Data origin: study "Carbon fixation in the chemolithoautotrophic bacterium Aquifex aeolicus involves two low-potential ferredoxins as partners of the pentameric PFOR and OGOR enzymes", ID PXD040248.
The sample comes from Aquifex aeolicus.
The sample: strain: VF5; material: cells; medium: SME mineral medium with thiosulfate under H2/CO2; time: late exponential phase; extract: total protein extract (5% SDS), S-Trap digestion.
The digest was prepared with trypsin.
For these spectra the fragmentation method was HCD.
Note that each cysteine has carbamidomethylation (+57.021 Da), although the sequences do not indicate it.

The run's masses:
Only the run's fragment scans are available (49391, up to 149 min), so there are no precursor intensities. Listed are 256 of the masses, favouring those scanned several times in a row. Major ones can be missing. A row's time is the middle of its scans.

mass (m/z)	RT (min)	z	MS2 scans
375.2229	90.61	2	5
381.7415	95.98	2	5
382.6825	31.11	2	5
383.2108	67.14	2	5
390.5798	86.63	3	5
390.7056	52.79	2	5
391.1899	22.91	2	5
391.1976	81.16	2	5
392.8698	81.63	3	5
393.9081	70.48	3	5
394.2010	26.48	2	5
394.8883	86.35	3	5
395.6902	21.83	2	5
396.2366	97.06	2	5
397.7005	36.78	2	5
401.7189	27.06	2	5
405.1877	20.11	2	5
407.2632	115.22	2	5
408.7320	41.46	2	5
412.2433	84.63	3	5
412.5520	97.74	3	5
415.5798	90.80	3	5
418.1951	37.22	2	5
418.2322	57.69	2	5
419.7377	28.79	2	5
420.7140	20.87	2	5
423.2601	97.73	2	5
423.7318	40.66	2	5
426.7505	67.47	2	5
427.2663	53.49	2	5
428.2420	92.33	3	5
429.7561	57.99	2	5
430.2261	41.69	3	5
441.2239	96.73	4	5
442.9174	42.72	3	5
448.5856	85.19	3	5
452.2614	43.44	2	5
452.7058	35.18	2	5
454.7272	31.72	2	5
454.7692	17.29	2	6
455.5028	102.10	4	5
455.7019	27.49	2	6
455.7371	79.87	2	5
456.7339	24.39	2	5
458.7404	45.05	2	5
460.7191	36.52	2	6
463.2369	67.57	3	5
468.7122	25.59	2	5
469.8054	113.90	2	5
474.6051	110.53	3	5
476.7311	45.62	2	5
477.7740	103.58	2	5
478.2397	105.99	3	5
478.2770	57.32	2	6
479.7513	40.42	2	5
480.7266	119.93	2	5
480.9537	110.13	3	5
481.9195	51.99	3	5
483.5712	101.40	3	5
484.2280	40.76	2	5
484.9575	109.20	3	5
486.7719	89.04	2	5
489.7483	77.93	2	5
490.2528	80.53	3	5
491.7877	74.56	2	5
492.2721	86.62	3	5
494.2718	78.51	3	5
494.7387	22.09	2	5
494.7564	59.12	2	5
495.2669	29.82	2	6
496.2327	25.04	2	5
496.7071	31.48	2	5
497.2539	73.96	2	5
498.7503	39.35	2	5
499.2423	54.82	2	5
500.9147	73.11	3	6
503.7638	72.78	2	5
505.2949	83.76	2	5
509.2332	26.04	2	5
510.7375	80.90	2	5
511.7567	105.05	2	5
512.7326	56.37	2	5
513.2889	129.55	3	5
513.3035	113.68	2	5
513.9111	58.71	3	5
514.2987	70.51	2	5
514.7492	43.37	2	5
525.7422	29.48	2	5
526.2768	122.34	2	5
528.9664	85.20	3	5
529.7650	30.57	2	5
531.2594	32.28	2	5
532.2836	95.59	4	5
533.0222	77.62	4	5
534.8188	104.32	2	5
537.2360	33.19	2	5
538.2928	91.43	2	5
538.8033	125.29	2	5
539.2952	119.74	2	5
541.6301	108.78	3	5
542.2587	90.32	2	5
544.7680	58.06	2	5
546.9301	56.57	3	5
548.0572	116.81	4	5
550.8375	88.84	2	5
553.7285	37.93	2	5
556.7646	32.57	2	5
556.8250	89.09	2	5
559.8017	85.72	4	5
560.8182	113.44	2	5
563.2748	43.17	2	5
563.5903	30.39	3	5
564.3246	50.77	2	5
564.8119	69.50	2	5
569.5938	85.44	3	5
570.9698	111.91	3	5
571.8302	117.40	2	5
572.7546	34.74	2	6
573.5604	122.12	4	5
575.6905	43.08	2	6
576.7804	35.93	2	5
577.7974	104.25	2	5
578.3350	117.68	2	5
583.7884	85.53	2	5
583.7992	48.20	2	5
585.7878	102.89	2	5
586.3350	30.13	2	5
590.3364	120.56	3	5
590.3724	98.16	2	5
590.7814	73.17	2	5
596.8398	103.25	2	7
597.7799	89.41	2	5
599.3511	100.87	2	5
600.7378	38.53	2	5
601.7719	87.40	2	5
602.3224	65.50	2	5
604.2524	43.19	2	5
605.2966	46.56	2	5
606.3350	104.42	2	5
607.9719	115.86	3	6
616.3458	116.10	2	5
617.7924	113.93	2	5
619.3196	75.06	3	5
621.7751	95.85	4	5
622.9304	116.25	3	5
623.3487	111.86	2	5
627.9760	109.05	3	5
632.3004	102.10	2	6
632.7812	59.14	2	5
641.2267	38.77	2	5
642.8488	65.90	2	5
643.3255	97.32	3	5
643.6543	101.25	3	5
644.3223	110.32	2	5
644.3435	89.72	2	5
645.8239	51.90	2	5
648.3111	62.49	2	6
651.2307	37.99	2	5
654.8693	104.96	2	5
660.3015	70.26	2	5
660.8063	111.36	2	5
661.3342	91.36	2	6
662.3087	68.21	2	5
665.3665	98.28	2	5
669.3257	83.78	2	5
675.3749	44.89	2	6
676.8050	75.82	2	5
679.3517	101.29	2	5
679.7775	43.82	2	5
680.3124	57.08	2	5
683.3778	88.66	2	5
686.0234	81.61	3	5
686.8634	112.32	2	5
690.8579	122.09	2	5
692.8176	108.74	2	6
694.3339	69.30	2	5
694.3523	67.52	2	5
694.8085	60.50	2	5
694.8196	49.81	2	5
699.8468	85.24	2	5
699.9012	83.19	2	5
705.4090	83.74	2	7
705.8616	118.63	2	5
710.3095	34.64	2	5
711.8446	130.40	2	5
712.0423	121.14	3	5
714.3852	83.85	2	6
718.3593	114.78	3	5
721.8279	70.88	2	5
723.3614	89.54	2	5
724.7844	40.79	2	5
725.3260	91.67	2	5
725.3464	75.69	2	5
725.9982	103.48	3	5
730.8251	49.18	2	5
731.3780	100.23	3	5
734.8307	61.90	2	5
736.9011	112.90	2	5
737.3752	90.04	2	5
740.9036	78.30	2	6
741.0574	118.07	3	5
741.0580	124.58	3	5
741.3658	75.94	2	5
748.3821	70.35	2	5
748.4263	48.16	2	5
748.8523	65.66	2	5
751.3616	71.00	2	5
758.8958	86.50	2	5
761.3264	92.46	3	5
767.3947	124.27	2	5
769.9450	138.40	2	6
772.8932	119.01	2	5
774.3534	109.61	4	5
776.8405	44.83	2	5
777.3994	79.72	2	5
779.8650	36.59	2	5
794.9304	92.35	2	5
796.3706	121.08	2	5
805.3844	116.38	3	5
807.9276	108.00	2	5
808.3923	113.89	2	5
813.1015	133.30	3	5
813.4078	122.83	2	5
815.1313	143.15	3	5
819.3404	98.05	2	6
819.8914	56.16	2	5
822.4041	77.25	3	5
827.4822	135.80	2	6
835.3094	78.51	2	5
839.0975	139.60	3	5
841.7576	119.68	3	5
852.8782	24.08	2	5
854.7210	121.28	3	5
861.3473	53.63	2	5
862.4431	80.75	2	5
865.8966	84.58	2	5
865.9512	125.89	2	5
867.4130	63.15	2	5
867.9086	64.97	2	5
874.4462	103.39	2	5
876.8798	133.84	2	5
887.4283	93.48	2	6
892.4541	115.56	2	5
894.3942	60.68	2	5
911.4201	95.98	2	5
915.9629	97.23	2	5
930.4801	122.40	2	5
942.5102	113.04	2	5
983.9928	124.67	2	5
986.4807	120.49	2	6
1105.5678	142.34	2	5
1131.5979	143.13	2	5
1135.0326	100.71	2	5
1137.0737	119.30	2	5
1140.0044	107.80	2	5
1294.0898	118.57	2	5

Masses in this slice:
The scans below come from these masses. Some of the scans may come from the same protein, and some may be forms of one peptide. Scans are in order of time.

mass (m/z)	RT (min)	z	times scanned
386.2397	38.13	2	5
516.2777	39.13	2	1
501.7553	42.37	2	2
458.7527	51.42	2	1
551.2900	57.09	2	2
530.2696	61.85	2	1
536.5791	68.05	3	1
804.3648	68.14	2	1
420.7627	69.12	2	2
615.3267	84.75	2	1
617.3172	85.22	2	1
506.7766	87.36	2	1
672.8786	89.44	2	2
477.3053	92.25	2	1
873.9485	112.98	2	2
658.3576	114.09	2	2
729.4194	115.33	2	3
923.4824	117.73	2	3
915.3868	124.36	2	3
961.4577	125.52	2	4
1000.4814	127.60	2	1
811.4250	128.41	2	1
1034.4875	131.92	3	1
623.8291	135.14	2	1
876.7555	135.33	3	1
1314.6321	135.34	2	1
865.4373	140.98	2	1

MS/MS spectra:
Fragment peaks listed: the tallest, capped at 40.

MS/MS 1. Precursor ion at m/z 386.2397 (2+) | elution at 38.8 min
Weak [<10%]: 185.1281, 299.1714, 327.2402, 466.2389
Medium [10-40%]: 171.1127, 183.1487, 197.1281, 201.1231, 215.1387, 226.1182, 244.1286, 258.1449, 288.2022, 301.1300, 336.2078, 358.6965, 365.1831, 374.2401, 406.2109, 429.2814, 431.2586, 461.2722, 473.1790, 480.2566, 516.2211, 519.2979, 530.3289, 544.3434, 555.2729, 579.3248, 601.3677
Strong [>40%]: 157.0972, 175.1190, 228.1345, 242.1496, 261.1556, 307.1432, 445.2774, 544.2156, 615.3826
ID: GVAVAINK
Estimated confidence: 99%
Next best: n/a
From: Sulfur oxygenase reductase (sor, O66762)
Peak assignments:
157.0972: b2
228.1345: b3
242.1496: internal AVA
244.1286: y2-NH3
261.1556: y2
299.1714: internal AIN
374.2401: y3
445.2774: y4
544.3434: y5
615.3826: y6

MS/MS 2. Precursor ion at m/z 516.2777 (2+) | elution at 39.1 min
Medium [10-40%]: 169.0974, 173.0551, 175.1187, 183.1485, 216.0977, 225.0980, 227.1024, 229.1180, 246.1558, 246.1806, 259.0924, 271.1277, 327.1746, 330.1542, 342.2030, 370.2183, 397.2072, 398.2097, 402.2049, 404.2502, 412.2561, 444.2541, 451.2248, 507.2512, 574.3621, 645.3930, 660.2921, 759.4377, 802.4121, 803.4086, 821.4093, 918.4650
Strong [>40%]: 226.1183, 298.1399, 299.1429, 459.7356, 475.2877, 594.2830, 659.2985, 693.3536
ID: IPQVSSSTGR
Estimated confidence: 99%
Next best: n/a
From: 4-diphosphocytidyl-2-C-methyl-D-erythritol kinase (ispE, O67060)
Peak assignments:
175.1187: y1
183.1485: a2
402.2049: y4-H2O
451.2248: y9-NH3^2
459.7356: y9^2
507.2512: y5
594.2830: y6
693.3536: y7
821.4093: y8
918.4650: y9

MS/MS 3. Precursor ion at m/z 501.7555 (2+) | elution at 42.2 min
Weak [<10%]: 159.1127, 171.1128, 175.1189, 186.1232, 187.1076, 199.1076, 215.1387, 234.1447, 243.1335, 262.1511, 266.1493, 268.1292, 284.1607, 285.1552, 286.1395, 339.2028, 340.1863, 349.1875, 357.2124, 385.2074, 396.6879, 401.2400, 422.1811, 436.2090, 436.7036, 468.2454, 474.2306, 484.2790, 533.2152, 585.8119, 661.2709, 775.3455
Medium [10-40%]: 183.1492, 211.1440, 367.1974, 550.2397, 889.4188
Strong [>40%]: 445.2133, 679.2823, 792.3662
ID: IPLEQCSR
Estimated confidence: 99%
Next best: n/a
From: Glutamate synthase [NADPH] large chain (gltB, O67512)
Peak assignments:
175.1189: y1
183.1492: a2
211.1440: b2
215.1387: internal LE-CO
243.1335: internal LE
262.1511: y2
340.1863: internal PLE
396.6879: y6^2
422.1811: y3
436.2090: y7-H2O^2
436.7036: y7-NH3^2
445.2133: y7^2
468.2454: internal PLEQ
533.2152: y4-NH3
550.2397: y4
661.2709: y5-H2O
679.2823: y5
775.3455: y6-NH3
792.3662: y6
889.4188: y7

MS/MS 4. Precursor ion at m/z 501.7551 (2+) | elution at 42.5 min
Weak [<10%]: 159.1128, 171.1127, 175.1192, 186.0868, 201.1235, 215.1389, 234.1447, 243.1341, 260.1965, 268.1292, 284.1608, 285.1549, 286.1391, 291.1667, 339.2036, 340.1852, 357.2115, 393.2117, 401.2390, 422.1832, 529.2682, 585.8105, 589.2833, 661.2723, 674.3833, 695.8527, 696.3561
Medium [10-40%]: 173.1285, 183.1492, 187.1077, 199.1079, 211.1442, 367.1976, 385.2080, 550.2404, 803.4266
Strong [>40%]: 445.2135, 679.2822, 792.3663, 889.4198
The same precursor as scan 3 and at about the same time. The peaks in common include that scan's b2, y1, y3, y4, y5, y6, y7 and y7^2.
ID: IPLEQCSR
Estimated confidence: 99%
Next best: n/a
From: Glutamate synthase [NADPH] large chain (gltB, O67512)
Peak assignments:
175.1192: y1
183.1492: a2
211.1442: b2
215.1389: internal LE-CO
243.1341: internal LE
340.1852: internal PLE
422.1832: y3
445.2135: y7^2
550.2404: y4
661.2723: y5-H2O
679.2822: y5
792.3663: y6
889.4198: y7

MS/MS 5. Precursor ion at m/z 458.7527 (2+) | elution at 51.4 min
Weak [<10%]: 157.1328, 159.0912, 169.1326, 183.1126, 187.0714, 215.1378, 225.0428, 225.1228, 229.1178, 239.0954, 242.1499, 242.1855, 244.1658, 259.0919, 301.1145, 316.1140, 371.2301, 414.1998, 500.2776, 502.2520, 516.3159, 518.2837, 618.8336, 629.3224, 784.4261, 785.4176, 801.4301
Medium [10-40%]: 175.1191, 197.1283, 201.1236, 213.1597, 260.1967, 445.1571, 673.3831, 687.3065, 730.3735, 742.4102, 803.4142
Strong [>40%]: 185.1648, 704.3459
ID: LVGEEEIK
Estimated confidence: 80%
Next best: n/a
From: Glutamate synthase [NADPH] large chain (gltB, O67512), if the peptide is right
Peak assignments:
185.1648: a2
187.0714: internal GE
213.1597: b2
242.1855: a3
259.0919: internal EE
260.1967: y2
316.1140: internal GEE
371.2301: y3-H2O
445.1571: internal GEEE
518.2837: y4
704.3459: y6
803.4142: y7

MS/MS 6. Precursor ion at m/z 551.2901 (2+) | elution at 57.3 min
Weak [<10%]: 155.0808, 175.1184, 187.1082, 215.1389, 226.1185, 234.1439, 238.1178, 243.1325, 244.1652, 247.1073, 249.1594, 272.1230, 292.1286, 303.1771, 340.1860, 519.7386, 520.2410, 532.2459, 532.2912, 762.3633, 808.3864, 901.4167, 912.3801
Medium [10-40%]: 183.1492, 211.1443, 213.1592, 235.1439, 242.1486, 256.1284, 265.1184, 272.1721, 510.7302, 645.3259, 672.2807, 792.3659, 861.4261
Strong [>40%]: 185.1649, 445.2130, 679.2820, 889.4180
Compared with scan 3, this peptide measures about 99.07 Da heavier. Recurring here: that scan's y1, y5, y6, y7 and y7^2.
ID: VIPLEQCSR
Estimated confidence: 98%
Next best: n/a
From: Glutamate synthase [NADPH] large chain (gltB, O67512)
Peak assignments:
175.1184: y1
183.1492: internal IP-CO
185.1649: a2
211.1443: internal IP
213.1592: b2
215.1389: internal LE-CO
243.1325: internal LE
340.1860: internal PLE
445.2130: y7^2
679.2820: y5
792.3659: y6
889.4180: y7

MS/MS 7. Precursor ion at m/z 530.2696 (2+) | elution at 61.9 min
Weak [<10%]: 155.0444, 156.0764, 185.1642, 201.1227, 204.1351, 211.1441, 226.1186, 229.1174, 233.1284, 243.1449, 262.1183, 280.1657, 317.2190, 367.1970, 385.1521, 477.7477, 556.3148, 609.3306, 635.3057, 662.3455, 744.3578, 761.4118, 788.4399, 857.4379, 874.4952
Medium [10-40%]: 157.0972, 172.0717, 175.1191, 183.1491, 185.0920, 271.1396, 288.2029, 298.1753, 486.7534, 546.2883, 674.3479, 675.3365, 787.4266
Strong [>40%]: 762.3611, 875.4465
ID: SPLSEEELR
Estimated confidence: 99%
Next best: n/a
From: 4-diphosphocytidyl-2-C-methyl-D-erythritol kinase (ispE, O67060)
Peak assignments:
157.0972: a2
175.1191: y1
183.1491: internal PL-CO
185.0920: b2
201.1227: internal LS
211.1441: internal PL
280.1657: b3-H2O
288.2029: y2
298.1753: b3
367.1970: b4-H2O
477.7477: y8-H2O^2
486.7534: y8^2
546.2883: y4
675.3365: y5
744.3578: y6-H2O
762.3611: y6
857.4379: y7-H2O
875.4465: y7

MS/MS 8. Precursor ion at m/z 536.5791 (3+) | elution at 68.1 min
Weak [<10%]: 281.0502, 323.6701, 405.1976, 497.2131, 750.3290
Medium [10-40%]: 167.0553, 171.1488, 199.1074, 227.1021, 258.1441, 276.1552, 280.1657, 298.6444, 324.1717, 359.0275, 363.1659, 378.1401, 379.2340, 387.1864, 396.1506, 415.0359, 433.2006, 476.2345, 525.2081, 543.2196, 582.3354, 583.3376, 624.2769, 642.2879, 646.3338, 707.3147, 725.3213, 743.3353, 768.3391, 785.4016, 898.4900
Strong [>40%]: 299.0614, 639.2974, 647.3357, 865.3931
ID: EEHFVTPEYAEEK
Estimated confidence: 99%
Next best: n/a
From: 4-diphosphocytidyl-2-C-methyl-D-erythritol kinase (ispE, O67060)
Peak assignments:
199.1074: internal TP
227.1021: internal PE
258.1441: y2-H2O
276.1552: y2
363.1659: b6-H2O^2
378.1401: b3-H2O
387.1864: y3-H2O
396.1506: b3
405.1976: y3
433.2006: y7^2
476.2345: y4
525.2081: b4-H2O
543.2196: b4
624.2769: b5-H2O
639.2974: y5
642.2879: b5
725.3213: b6-H2O
743.3353: b6
750.3290: y6-H2O
768.3391: y6
865.3931: y7

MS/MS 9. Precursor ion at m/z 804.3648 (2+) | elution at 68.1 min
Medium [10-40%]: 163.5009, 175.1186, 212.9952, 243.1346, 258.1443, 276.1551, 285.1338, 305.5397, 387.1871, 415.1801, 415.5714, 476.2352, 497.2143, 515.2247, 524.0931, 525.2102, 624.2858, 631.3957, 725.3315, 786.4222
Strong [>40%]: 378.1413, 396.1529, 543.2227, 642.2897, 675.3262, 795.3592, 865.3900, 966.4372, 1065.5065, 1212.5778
Same neutral mass as scan 8, at another charge and at about the same time. Recurring here: scan 8's b3, b4, b5, y2, y4 and y7.
ID: EEHFVTPEYAEEK
Estimated confidence: 99%
Next best: n/a
From: 4-diphosphocytidyl-2-C-methyl-D-erythritol kinase (ispE, O67060)
Peak assignments:
258.1443: y2-H2O
276.1551: y2
285.1338: internal HF
378.1413: b3-H2O
387.1871: y3-H2O
396.1529: b3
476.2352: y4
515.2247: a4
525.2102: b4-H2O
543.2227: b4
624.2858: b5-H2O
642.2897: b5
675.3262: y11^2
725.3315: b6-H2O
795.3592: precursor-H2O^2
865.3900: y7
966.4372: y8
1065.5065: y9
1212.5778: y10

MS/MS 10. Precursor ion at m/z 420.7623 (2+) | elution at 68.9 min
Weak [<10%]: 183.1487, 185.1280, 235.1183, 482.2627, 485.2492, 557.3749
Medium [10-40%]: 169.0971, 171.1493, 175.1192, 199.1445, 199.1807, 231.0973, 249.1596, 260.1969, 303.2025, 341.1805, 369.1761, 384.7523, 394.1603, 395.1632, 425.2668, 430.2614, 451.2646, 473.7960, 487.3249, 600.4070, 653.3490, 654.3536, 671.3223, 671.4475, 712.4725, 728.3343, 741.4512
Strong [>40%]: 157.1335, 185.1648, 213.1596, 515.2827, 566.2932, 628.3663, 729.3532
ID: VIIPDGVK
Estimated confidence: 98%
Next best: n/a
From: Glutamate synthase [NADPH] large chain (gltB, O67512)
Peak assignments:
185.1648: a2
213.1596: b2
303.2025: y3
369.1761: internal PDGV
515.2827: y5
628.3663: y6
741.4512: y7

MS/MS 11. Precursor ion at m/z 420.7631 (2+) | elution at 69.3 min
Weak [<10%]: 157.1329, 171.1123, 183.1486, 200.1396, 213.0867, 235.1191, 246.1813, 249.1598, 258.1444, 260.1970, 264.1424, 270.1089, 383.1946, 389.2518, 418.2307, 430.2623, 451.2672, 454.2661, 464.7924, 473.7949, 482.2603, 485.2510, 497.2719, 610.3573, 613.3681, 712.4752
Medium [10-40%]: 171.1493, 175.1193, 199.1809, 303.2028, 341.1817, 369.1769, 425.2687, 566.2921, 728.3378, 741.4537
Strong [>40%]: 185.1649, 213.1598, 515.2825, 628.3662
Same precursor as scan 10 and at about the same time. Recurring here: that scan's b2, y3, y5, y6 and y7.
ID: VIIPDGVK
Estimated confidence: 99%
Next best: n/a
From: Glutamate synthase [NADPH] large chain (gltB, O67512)
Peak assignments:
185.1649: a2
213.0867: internal PD
213.1598: b2
246.1813: y2
258.1444: y5^2
270.1089: internal PDG
303.2028: y3
369.1769: internal PDGV
383.1946: internal IPDG
418.2307: y4
497.2719: y5-H2O
515.2825: y5
610.3573: y6-H2O
628.3662: y6
741.4537: y7

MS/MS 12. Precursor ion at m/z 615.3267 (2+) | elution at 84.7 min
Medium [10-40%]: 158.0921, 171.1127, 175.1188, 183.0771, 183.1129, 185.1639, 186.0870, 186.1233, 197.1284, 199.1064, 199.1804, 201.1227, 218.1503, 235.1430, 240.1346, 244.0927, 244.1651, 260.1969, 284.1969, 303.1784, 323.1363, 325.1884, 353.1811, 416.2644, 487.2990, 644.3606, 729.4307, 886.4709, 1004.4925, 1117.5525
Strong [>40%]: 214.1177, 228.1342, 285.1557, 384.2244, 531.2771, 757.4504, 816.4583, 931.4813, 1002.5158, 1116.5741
ID: INADSLEAIQR
Estimated confidence: 99%
Next best: n/a
From: Sulfur oxygenase reductase (sor, O66762)
Peak assignments:
158.0921: y1-NH3
175.1188: y1
228.1342: b2
303.1784: y2
416.2644: y3
487.2990: y4
729.4307: y6
816.4583: y7
931.4813: y8
1002.5158: y9
1116.5741: y10

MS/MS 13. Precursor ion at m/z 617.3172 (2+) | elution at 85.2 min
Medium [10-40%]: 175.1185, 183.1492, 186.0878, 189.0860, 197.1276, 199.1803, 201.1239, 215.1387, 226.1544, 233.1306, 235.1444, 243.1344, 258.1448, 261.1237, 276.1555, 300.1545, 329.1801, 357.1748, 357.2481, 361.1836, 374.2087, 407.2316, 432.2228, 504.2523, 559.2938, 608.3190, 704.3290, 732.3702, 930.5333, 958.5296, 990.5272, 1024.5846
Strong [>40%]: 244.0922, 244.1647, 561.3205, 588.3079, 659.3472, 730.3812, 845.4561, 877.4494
ID: GGELFAAGVAGER
Estimated confidence: 99%
Next best: n/a
From: Glutamate synthase [NADPH] large chain (gltB, O67512)
Peak assignments:
175.1185: y1
215.1387: internal EL-CO
243.1344: internal EL
244.0922: b3
300.1545: internal GEL
329.1801: a4
357.1748: b4
361.1836: y3
432.2228: y4
504.2523: b5
588.3079: y6
608.3190: precursor-H2O^2
659.3472: y7
730.3812: y8
877.4494: y9
990.5272: y10

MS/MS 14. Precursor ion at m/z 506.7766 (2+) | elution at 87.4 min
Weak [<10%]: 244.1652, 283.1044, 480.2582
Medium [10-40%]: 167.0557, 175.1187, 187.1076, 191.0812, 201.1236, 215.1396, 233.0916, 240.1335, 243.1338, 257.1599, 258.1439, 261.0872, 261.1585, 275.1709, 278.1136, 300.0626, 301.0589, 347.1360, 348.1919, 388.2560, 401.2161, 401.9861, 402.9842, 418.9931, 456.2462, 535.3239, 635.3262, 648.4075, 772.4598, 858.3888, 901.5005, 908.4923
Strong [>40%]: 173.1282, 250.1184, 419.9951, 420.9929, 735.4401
ID: NYSIFIQK
Estimated confidence: 99%
Next best: n/a
From: 4-diphosphocytidyl-2-C-methyl-D-erythritol kinase (ispE, O67060)
Peak assignments:
250.1184: a2
257.1599: y2-H2O
258.1439: y2-NH3
261.0872: b2-NH3
275.1709: y2
278.1136: b2
347.1360: b3-H2O
348.1919: internal SIF
388.2560: y3
535.3239: y4
648.4075: y5
735.4401: y6

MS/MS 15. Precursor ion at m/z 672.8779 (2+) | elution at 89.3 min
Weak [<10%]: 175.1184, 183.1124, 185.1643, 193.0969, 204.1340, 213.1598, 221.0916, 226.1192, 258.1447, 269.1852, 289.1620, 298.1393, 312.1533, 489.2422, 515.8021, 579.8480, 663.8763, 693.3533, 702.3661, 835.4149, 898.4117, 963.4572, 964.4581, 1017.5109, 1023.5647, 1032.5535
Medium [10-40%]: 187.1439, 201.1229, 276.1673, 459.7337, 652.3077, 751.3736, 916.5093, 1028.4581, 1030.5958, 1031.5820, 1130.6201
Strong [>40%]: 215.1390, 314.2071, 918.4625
Against scan 2, this peptide measures about 313.20 Da heavier. Shared peaks include that scan's y1, y7, y9 and y9^2.
ID: TLVIPQVSSSTGR
Estimated confidence: 75%
Next best: n/a
From: 4-diphosphocytidyl-2-C-methyl-D-erythritol kinase (ispE, O67060), if the peptide is right
Peak assignments:
175.1184: y1
185.1643: internal LV-CO
187.1439: a2
213.1598: internal LV
215.1390: b2
226.1192: internal PQ
314.2071: b3
459.7337: y9^2
489.2422: y5-H2O
663.8763: precursor-H2O^2
693.3533: y7
918.4625: y9
1130.6201: y11

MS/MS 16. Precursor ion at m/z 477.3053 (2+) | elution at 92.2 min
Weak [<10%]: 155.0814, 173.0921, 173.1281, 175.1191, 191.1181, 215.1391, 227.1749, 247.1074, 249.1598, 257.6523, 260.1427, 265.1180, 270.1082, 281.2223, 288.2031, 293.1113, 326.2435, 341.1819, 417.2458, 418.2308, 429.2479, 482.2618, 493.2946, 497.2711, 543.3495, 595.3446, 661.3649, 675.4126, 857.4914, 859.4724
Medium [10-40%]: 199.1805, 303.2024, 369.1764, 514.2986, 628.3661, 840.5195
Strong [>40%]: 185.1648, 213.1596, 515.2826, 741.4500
Relative to scan 11, the neutral mass is about 113.08 Da heavier. Recurring here: scan 11's y3, y4, y5, y6 and y7. Moved by the same mass: that scan's b2 to 326.2435 (b3 here).
ID: IVIIPDGVK
Estimated confidence: 99%
Next best: n/a
From: Glutamate synthase [NADPH] large chain (gltB, O67512)
Peak assignments:
185.1648: a2
199.1805: internal II-CO
213.1596: b2
227.1749: internal II
270.1082: internal PDG
303.2024: y3
326.2435: b3
369.1764: internal PDGV
418.2308: y4
497.2711: y5-H2O
515.2826: y5
628.3661: y6
741.4500: y7
840.5195: y8

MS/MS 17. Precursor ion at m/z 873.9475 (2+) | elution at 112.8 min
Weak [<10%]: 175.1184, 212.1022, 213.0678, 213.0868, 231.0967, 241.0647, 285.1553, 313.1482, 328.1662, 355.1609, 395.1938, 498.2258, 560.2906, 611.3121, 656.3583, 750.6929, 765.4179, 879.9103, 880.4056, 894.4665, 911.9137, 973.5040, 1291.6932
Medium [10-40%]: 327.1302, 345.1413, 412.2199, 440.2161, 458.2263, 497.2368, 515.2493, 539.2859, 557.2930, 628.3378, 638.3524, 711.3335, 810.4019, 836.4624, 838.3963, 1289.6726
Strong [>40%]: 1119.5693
ID: ETNIGIPQEENLVYK
Estimated confidence: 99%
Next best: n/a
From: 4-diphosphocytidyl-2-C-methyl-D-erythritol kinase (ispE, O67060)
Peak assignments:
213.0868: b2-H2O
231.0967: b2
285.1553: internal NIG
327.1302: b3-H2O
345.1413: b3
355.1609: internal PQE
440.2161: b4-H2O
458.2263: b4
497.2368: b5-H2O
498.2258: b5-NH3
515.2493: b5
560.2906: y9^2
611.3121: b6-NH3
628.3378: b6
711.3335: internal PQEENL
765.4179: y6
894.4665: y7
1119.5693: y9
1289.6726: y11

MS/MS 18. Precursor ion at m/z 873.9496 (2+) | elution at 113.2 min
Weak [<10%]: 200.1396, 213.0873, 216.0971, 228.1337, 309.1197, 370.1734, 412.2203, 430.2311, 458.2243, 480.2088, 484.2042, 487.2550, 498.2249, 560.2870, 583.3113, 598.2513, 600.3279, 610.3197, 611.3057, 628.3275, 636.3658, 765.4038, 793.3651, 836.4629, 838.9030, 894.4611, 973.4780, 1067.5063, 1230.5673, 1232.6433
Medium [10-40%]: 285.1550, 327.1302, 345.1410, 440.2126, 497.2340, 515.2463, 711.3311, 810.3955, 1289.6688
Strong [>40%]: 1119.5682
The same precursor as scan 17 and at about the same time. Shared peaks include that scan's b4, b5, b6, y6, y7, y9, y9^2 and y11.
ID: ETNIGIPQEENLVYK
Estimated confidence: 99%
Next best: n/a
From: 4-diphosphocytidyl-2-C-methyl-D-erythritol kinase (ispE, O67060)
Peak assignments:
200.1396: internal NI-CO
213.0873: b2-H2O
216.0971: internal TN
228.1337: internal NI
285.1550: internal NIG
327.1302: b3-H2O
345.1410: b3
430.2311: a4
440.2126: b4-H2O
458.2243: b4
484.2042: internal PQEE
497.2340: b5-H2O
498.2249: b5-NH3
515.2463: b5
560.2870: y9^2
610.3197: b6-H2O
611.3057: b6-NH3
628.3275: b6
636.3658: y5
711.3311: internal PQEENL
765.4038: y6
894.4611: y7
1119.5682: y9
1232.6433: y10
1289.6688: y11

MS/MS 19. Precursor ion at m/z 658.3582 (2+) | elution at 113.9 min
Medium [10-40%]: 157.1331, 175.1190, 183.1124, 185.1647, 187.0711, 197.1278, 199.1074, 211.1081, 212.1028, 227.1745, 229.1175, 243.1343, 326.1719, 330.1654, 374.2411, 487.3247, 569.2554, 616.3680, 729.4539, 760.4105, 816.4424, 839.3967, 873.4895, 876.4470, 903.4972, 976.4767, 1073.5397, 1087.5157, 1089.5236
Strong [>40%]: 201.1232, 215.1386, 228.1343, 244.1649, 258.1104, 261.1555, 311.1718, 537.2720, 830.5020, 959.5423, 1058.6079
ID: EGAVETLELLNK
Estimated confidence: 99%
Next best: n/a
From: Sulfur oxygenase reductase (sor, O66762)
Peak assignments:
187.0711: b2
228.1343: internal GAV
258.1104: b3
261.1555: y2
330.1654: internal VET
374.2411: y3
487.3247: y4
569.2554: b6-H2O
616.3680: y5
729.4539: y6
830.5020: y7
959.5423: y8
1058.6079: y9

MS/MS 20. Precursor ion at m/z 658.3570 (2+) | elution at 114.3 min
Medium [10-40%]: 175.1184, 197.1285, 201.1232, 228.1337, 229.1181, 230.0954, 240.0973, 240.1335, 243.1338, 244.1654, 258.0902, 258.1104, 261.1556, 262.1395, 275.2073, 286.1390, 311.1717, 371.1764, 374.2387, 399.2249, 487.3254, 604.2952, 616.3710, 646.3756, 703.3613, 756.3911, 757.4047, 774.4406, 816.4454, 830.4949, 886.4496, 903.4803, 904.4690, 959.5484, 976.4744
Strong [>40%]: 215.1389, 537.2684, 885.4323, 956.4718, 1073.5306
The same precursor as scan 19 and at about the same time. The peaks in common include scan 19's b3, y2, y3, y4, y5, y7 and y8.
ID: EGAVETLELLNK
Estimated confidence: 90%
Next best: n/a
From: Sulfur oxygenase reductase (sor, O66762)
Peak assignments:
240.0973: b3-H2O
258.1104: b3
261.1556: y2
374.2387: y3
487.3254: y4
616.3710: y5
830.4949: y7
959.5484: y8

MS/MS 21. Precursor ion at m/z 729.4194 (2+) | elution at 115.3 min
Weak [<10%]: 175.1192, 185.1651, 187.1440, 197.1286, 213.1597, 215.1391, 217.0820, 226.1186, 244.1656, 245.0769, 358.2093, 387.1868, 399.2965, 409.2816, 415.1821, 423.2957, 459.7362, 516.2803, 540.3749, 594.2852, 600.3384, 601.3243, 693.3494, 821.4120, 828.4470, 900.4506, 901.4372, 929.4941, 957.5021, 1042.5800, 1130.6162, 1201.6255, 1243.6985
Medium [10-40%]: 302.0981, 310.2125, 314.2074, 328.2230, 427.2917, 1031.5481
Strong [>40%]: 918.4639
Relative to scan 2, the neutral mass is about 426.28 Da heavier. Shared peaks include scan 2's y1, y6, y7, y8, y9 and y9^2.
ID: ITLVIPQVSSSTGR
Estimated confidence: 99%
Next best: n/a
From: 4-diphosphocytidyl-2-C-methyl-D-erythritol kinase (ispE, O67060)
Peak assignments:
175.1192: y1
185.1651: internal LV-CO
187.1440: a2
197.1286: b2-H2O
213.1597: internal LV
215.1391: b2
226.1186: internal PQ
310.2125: b3-H2O
314.2074: internal TLV
328.2230: b3
399.2965: a4
409.2816: b4-H2O
423.2957: internal LVIP
427.2917: b4
459.7362: y9^2
516.2803: y10^2
540.3749: b5
594.2852: y6
693.3494: y7
821.4120: y8
900.4506: y9-H2O
901.4372: y9-NH3
918.4639: y9
1031.5481: y10
1130.6162: y11
1243.6985: y12

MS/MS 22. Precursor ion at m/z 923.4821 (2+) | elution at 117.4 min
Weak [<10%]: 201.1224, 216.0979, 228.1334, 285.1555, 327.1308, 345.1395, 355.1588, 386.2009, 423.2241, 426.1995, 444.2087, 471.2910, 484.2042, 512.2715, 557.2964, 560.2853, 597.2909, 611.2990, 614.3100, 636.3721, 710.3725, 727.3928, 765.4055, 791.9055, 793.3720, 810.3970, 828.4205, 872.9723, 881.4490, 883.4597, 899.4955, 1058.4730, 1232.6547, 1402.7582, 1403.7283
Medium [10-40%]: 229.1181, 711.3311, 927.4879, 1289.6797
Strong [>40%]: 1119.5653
Relative to scan 18, the neutral mass is about 99.06 Da heavier. Shared peaks include scan 18's y5, y6, y9, y9^2, y10 and y11. Shifted by that mass: that scan's b3 to 444.2087 (b4 here), b4 to 557.2964 (b5 here), b5 to 614.3100 (b6 here), b6 to 727.3928 (b7 here).
ID: VETNIGIPQEENLVYK
Estimated confidence: 90%
Next best: n/a
From: 4-diphosphocytidyl-2-C-methyl-D-erythritol kinase (ispE, O67060)
Peak assignments:
201.1224: a2
216.0979: internal TN
228.1334: internal NI
229.1181: b2
285.1555: internal NIG
327.1308: internal ETN-H2O
345.1395: internal ETN
355.1588: internal PQE
386.2009: internal TNIG
426.1995: b4-H2O
444.2087: b4
484.2042: internal PQEE
557.2964: b5
560.2853: y9^2
597.2909: b6-NH3
614.3100: b6
636.3721: y5
710.3725: b7-NH3
711.3311: internal PQEENL
727.3928: b7
765.4055: y6
1119.5653: y9
1232.6547: y10
1289.6797: y11
1402.7582: y12

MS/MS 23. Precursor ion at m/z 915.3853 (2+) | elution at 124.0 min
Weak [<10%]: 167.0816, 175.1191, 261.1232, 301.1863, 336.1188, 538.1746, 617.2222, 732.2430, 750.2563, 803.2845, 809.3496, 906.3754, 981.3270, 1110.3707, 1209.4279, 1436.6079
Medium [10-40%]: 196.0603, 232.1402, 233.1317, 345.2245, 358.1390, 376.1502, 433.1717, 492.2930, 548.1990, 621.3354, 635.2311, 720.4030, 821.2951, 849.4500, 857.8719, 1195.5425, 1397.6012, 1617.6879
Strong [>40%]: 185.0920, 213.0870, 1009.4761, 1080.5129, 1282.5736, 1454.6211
ID: DPYGDSDACEVEFLGR
Estimated confidence: 99%
Next best: n/a
From: Glutamate synthase [NADPH] large chain (gltB, O67512)
Peak assignments:
175.1191: y1
185.0920: a2
213.0870: b2
232.1402: y2
261.1232: internal PY
336.1188: internal YGD
345.2245: y3
358.1390: b3-H2O
376.1502: b3
433.1717: b4
492.2930: y4
548.1990: b5
617.2222: b6-H2O
621.3354: y5
635.2311: b6
720.4030: y6
732.2430: b7-H2O
750.2563: b7
803.2845: b8-H2O
809.3496: y14^2
821.2951: b8
849.4500: y7
857.8719: y15^2
906.3754: precursor-H2O^2
981.3270: b9
1009.4761: y8
1080.5129: y9
1110.3707: b10
1195.5425: y10
1209.4279: b11
1282.5736: y11
1397.6012: y12
1436.6079: y13-H2O
1454.6211: y13
1617.6879: y14

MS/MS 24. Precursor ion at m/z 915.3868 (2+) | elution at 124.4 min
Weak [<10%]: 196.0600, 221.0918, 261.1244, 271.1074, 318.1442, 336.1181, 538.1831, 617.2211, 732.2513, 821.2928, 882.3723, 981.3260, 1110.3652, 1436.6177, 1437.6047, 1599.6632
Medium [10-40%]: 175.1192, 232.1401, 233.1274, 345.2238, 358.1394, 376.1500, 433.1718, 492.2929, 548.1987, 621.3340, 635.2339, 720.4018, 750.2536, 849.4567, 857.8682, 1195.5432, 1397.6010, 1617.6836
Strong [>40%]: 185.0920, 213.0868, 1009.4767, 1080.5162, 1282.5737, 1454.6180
The same precursor as scan 23 and at about the same time. Shared peaks include scan 23's y8, y9, y10, y11, y12, y13, y14 and y15^2.
ID: DPYGDSDACEVEFLGR
Estimated confidence: 99%
Next best: n/a
From: Glutamate synthase [NADPH] large chain (gltB, O67512)
Peak assignments:
175.1192: y1
185.0920: a2
213.0868: b2
221.0918: internal YG
232.1401: y2
233.1274: internal PY-CO
261.1244: internal PY
318.1442: internal PYG
336.1181: internal YGD
345.2238: y3
358.1394: b3-H2O
376.1500: b3
433.1718: b4
492.2929: y4
548.1987: b5
617.2211: b6-H2O
621.3340: y5
635.2339: b6
720.4018: y6
732.2513: b7-H2O
750.2536: b7
821.2928: b8
857.8682: y15^2
981.3260: b9
1009.4767: y8
1080.5162: y9
1110.3652: b10
1195.5432: y10
1282.5737: y11
1397.6010: y12
1436.6177: y13-H2O
1437.6047: y13-NH3
1454.6180: y13
1599.6632: y14-H2O
1617.6836: y14

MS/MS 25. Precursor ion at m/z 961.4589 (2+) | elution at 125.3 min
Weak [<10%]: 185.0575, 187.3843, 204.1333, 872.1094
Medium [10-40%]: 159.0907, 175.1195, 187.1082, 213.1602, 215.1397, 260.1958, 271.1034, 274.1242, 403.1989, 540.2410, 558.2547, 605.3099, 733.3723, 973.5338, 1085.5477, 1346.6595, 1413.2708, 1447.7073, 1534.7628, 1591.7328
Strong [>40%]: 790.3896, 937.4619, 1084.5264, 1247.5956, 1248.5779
ID: VSGSGSTVYFFGGASEELK
Estimated confidence: 99%
Next best: n/a
From: 4-diphosphocytidyl-2-C-methyl-D-erythritol kinase (ispE, O67060)
Peak assignments:
187.1082: b2
260.1958: y2
558.2547: b7-H2O
605.3099: y5
733.3723: y7
790.3896: y8
937.4619: y9
1084.5264: y10
1247.5956: y11
1346.6595: y12
1447.7073: y13
1534.7628: y14

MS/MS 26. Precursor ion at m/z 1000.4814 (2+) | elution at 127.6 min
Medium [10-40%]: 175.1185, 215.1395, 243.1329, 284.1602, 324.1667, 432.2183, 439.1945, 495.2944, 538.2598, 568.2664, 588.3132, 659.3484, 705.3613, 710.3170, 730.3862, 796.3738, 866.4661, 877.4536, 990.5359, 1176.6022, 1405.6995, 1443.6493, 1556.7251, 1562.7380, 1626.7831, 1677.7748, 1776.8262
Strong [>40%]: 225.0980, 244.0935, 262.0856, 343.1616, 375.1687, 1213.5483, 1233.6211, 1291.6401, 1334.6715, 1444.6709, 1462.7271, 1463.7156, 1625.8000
Compared with scan 13, this peptide measures about 766.33 Da heavier. The peaks in common include scan 13's y1, y4, y6, y7, y8, y9 and y10.
ID: TCLYGATGGELFAAGVAGER
Estimated confidence: 99%
Next best: n/a
From: Glutamate synthase [NADPH] large chain (gltB, O67512)
Peak assignments:
175.1185: y1
215.1395: internal EL-CO
243.1329: internal EL
244.0935: internal GGE
262.0856: b2
375.1687: b3
432.2183: y4
588.3132: y6
659.3484: y7
730.3862: y8
877.4536: y9
990.5359: y10
1176.6022: y12
1233.6211: y13
1334.6715: y14
1405.6995: y15
1462.7271: y16
1625.8000: y17

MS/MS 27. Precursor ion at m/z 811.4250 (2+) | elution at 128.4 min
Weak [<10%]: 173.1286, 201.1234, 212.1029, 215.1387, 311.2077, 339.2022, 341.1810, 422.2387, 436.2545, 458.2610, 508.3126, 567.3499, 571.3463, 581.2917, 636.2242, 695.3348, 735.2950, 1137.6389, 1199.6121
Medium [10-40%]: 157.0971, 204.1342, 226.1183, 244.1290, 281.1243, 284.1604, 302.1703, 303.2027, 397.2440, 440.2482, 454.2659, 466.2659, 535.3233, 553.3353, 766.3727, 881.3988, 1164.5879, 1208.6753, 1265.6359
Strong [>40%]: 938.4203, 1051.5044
ID: GVSLTLIGDANDYVGK
Estimated confidence: 99%
Next best: n/a
From: Glutamate synthase [NADPH] large chain (gltB, O67512)
Peak assignments:
157.0971: b2
173.1286: internal SL-CO
201.1234: internal SL
204.1342: y2
215.1387: internal LT
226.1183: b3-H2O
244.1290: b3
284.1604: internal SLT-H2O
302.1703: internal SLT
303.2027: y3
339.2022: b4-H2O
440.2482: b5-H2O
458.2610: b5
466.2659: y4
553.3353: b6-H2O
571.3463: b6
581.2917: y5
695.3348: y6
766.3727: y7
881.3988: y8
938.4203: y9
1051.5044: y10
1164.5879: y11
1265.6359: y12

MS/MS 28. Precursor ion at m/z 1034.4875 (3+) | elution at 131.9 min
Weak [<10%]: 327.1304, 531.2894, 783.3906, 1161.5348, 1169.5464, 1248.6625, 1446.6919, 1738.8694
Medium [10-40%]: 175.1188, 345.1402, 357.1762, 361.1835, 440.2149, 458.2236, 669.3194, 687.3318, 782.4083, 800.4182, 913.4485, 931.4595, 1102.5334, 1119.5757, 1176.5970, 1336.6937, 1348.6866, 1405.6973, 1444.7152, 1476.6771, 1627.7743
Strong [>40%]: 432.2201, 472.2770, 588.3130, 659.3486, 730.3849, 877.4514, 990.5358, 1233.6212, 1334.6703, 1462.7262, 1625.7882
Against scan 26, this peptide measures about 1101.49 Da heavier. The peaks in common include scan 26's y9, y10, y12, y13, y14, y15, y16 and y17. Moved by the same mass: that scan's b3 to 1476.6771 (b13 here).
ID: ETDKNVIMGNTCLYGATGGELFAAGVAGER
Estimated confidence: 90%
Next best: n/a
From: Glutamate synthase [NADPH] large chain (gltB, O67512)
Peak assignments:
175.1188: y1
345.1402: internal TGGE
357.1762: internal GGEL
361.1835: y3
432.2201: y4
531.2894: y5
588.3130: y6
659.3486: y7
669.3194: b6-H2O
687.3318: b6
730.3849: y8
782.4083: b7-H2O
783.3906: b7-NH3
800.4182: b7
877.4514: y9
913.4485: b8-H2O
931.4595: b8
990.5358: y10
1102.5334: b10
1119.5757: y11
1176.5970: y12
1233.6212: y13
1334.6703: y14
1405.6973: y15
1444.7152: y16-H2O
1462.7262: y16
1476.6771: b13
1625.7882: y17
1738.8694: y18

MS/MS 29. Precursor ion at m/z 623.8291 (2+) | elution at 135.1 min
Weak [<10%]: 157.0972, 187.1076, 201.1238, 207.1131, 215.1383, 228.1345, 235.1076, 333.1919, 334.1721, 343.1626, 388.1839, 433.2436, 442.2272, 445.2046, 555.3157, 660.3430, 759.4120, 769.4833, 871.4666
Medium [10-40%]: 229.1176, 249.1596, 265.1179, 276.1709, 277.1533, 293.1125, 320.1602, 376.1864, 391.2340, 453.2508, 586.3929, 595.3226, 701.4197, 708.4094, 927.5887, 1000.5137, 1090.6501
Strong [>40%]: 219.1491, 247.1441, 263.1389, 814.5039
ID: FVEYLGFKPF
Estimated confidence: 99%
Next best: n/a
From: 4-diphosphocytidyl-2-C-methyl-D-erythritol kinase (ispE, O67060)
Peak assignments:
201.1238: internal VE-CO
219.1491: a2
229.1176: internal VE
247.1441: b2
249.1596: internal YL-CO
263.1389: y2
265.1179: internal EY-CO
276.1709: internal FK
277.1533: internal YL
293.1125: internal EY
333.1919: internal GFK
376.1864: b3
391.2340: y3
595.3226: y5
708.4094: y6
871.4666: y7
1000.5137: y8

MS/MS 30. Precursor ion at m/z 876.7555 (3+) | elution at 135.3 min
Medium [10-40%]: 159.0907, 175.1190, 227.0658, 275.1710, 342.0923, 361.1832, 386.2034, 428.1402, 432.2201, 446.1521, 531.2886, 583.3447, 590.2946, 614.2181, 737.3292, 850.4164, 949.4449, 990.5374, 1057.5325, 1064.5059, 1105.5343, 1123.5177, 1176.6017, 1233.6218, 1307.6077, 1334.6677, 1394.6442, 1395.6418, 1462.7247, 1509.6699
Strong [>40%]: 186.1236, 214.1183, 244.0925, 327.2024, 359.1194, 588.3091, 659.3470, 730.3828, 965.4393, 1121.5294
Relative to scan 28, this peptide measures about 473.20 Da lighter. Recurring here: that scan's y6, y7, y8, y10, y12, y13, y14 and y16.
ID: NVIMGNTCLYGATGGELFAAGVAGER
Estimated confidence: 99%
Next best: n/a
From: Glutamate synthase [NADPH] large chain (gltB, O67512)
Peak assignments:
175.1190: y1
186.1236: a2
214.1183: b2
327.2024: b3
361.1832: y3
432.2201: y4
531.2886: y5
588.3091: y6
659.3470: y7
730.3828: y8
990.5374: y10
1176.6017: y12
1233.6218: y13
1334.6677: y14
1395.6418: b13
1462.7247: y16
1509.6699: b15
Looks chimeric with: DQDSWGVDLM(ox)WEQK (2+), giving b2 244.0925, y2 275.1710, b3 359.1194, b4 446.1521, y4 590.2946, y5 737.3292, y6 850.4164, y7 965.4393, y8 1064.5059, y9 1121.5294, y10 1307.6077, y11 1394.6442

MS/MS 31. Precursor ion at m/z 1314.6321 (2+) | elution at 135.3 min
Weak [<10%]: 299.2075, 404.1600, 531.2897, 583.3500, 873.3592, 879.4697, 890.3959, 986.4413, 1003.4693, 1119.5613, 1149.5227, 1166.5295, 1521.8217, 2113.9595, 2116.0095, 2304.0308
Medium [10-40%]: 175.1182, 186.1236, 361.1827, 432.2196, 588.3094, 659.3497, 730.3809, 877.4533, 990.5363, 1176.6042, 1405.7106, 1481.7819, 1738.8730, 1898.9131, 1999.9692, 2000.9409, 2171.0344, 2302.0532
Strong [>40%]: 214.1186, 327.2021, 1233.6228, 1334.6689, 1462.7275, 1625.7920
Same neutral mass as scan 30, at another charge and at about the same time. The peaks in common include scan 30's y6, y7, y8, y10, y12, y13, y14 and y16.
ID: NVIMGNTCLYGATGGELFAAGVAGER
Estimated confidence: 99%
Next best: n/a
From: Glutamate synthase [NADPH] large chain (gltB, O67512)
Peak assignments:
175.1182: y1
186.1236: a2
214.1186: b2
299.2075: a3
327.2021: b3
361.1827: y3
404.1600: internal MGNT
432.2196: y4
531.2897: y5
588.3094: y6
659.3497: y7
730.3809: y8
873.3592: b8-NH3
877.4533: y9
890.3959: b8
986.4413: b9-NH3
990.5363: y10
1003.4693: b9
1166.5295: b10
1176.6042: y12
1233.6228: y13
1334.6689: y14
1405.7106: y15
1462.7275: y16
1625.7920: y17
1738.8730: y18
1999.9692: y20
2171.0344: y22
2302.0532: y23

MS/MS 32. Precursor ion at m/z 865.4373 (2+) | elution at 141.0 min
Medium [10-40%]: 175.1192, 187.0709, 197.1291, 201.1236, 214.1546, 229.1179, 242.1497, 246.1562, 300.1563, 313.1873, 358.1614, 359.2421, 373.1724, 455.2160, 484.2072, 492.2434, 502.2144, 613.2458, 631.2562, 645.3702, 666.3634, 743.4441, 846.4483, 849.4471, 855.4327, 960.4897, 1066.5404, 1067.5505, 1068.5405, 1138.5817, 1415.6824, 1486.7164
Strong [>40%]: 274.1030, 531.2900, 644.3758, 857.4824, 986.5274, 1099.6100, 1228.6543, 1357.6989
ID: SGEVEEIENVLGDIAR
Estimated confidence: 99%
Next best: n/a
From: 4-diphosphocytidyl-2-C-methyl-D-erythritol kinase (ispE, O67060)
Peak assignments:
175.1192: y1
187.0709: internal GE
201.1236: internal EV-CO
229.1179: internal EV
246.1562: y2
274.1030: b3
300.1563: internal DIA
358.1614: internal EVE
359.2421: y3
373.1724: b4
484.2072: b5-H2O
502.2144: b5
531.2900: y5
613.2458: b6-H2O
631.2562: b6
644.3758: y6
743.4441: y7
857.4824: y8
986.5274: y9
1099.6100: y10
1228.6543: y11
1357.6989: y12

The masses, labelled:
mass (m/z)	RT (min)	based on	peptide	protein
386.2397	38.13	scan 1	GVAVAINK	sor
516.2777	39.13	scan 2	IPQVSSSTGR	ispE
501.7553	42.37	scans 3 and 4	IPLEQCSR	gltB
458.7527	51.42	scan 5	LVGEEEIK (uncertain)	gltB, if the peptide is right
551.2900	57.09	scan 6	VIPLEQCSR	gltB
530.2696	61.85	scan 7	SPLSEEELR	ispE
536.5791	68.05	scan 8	EEHFVTPEYAEEK	ispE
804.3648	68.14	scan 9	EEHFVTPEYAEEK	ispE
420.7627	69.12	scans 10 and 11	VIIPDGVK	gltB
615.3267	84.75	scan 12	INADSLEAIQR	sor
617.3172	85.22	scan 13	GGELFAAGVAGER	gltB
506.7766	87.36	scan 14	NYSIFIQK	ispE
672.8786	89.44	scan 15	TLVIPQVSSSTGR (uncertain)	ispE, if the peptide is right
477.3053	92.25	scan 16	IVIIPDGVK	gltB
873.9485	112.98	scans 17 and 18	ETNIGIPQEENLVYK	ispE
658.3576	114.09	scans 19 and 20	EGAVETLELLNK	sor
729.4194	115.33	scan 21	ITLVIPQVSSSTGR	ispE
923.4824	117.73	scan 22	VETNIGIPQEENLVYK	ispE
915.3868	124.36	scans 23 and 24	DPYGDSDACEVEFLGR	gltB
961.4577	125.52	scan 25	VSGSGSTVYFFGGASEELK	ispE
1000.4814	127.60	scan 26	TCLYGATGGELFAAGVAGER	gltB
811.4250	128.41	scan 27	GVSLTLIGDANDYVGK	gltB
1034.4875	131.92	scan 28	ETDKNVIMGNTCLYGATGGELFAAGVAGER	gltB
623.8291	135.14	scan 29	FVEYLGFKPF	ispE
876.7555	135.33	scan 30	NVIMGNTCLYGATGGELFAAGVAGER	gltB
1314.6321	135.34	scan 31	NVIMGNTCLYGATGGELFAAGVAGER	gltB
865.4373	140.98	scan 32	SGEVEEIENVLGDIAR	ispE

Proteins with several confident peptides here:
- Scans 1, 12, 19 and 20: 3 peptides of Sulfur oxygenase reductase (sor, O66762). These scans cover residues 8-15, 69-79 and 197-208 of its 333 residues.
- Scans 2, 7, 8, 9, 14, 17, 18, 21, 22, 25, 29 and 32: 10 peptides of 4-diphosphocytidyl-2-C-methyl-D-erythritol kinase (ispE, O67060). These scans cover residues 49-64, 78-85, 113-121, 160-173, 180-192, 198-213 and 225-253 of its 268 residues. Scan 15 may belong here too.
- Scans 3, 4, 6, 10, 11, 13, 16, 23, 24, 26, 27, 28, 30 and 31: 10 peptides of Glutamate synthase [NADPH] large chain (gltB, O67512). These scans cover residues 1298-1313, 1320-1358 and 1468-1492 of its 1493 residues. Scan 5 may belong here too.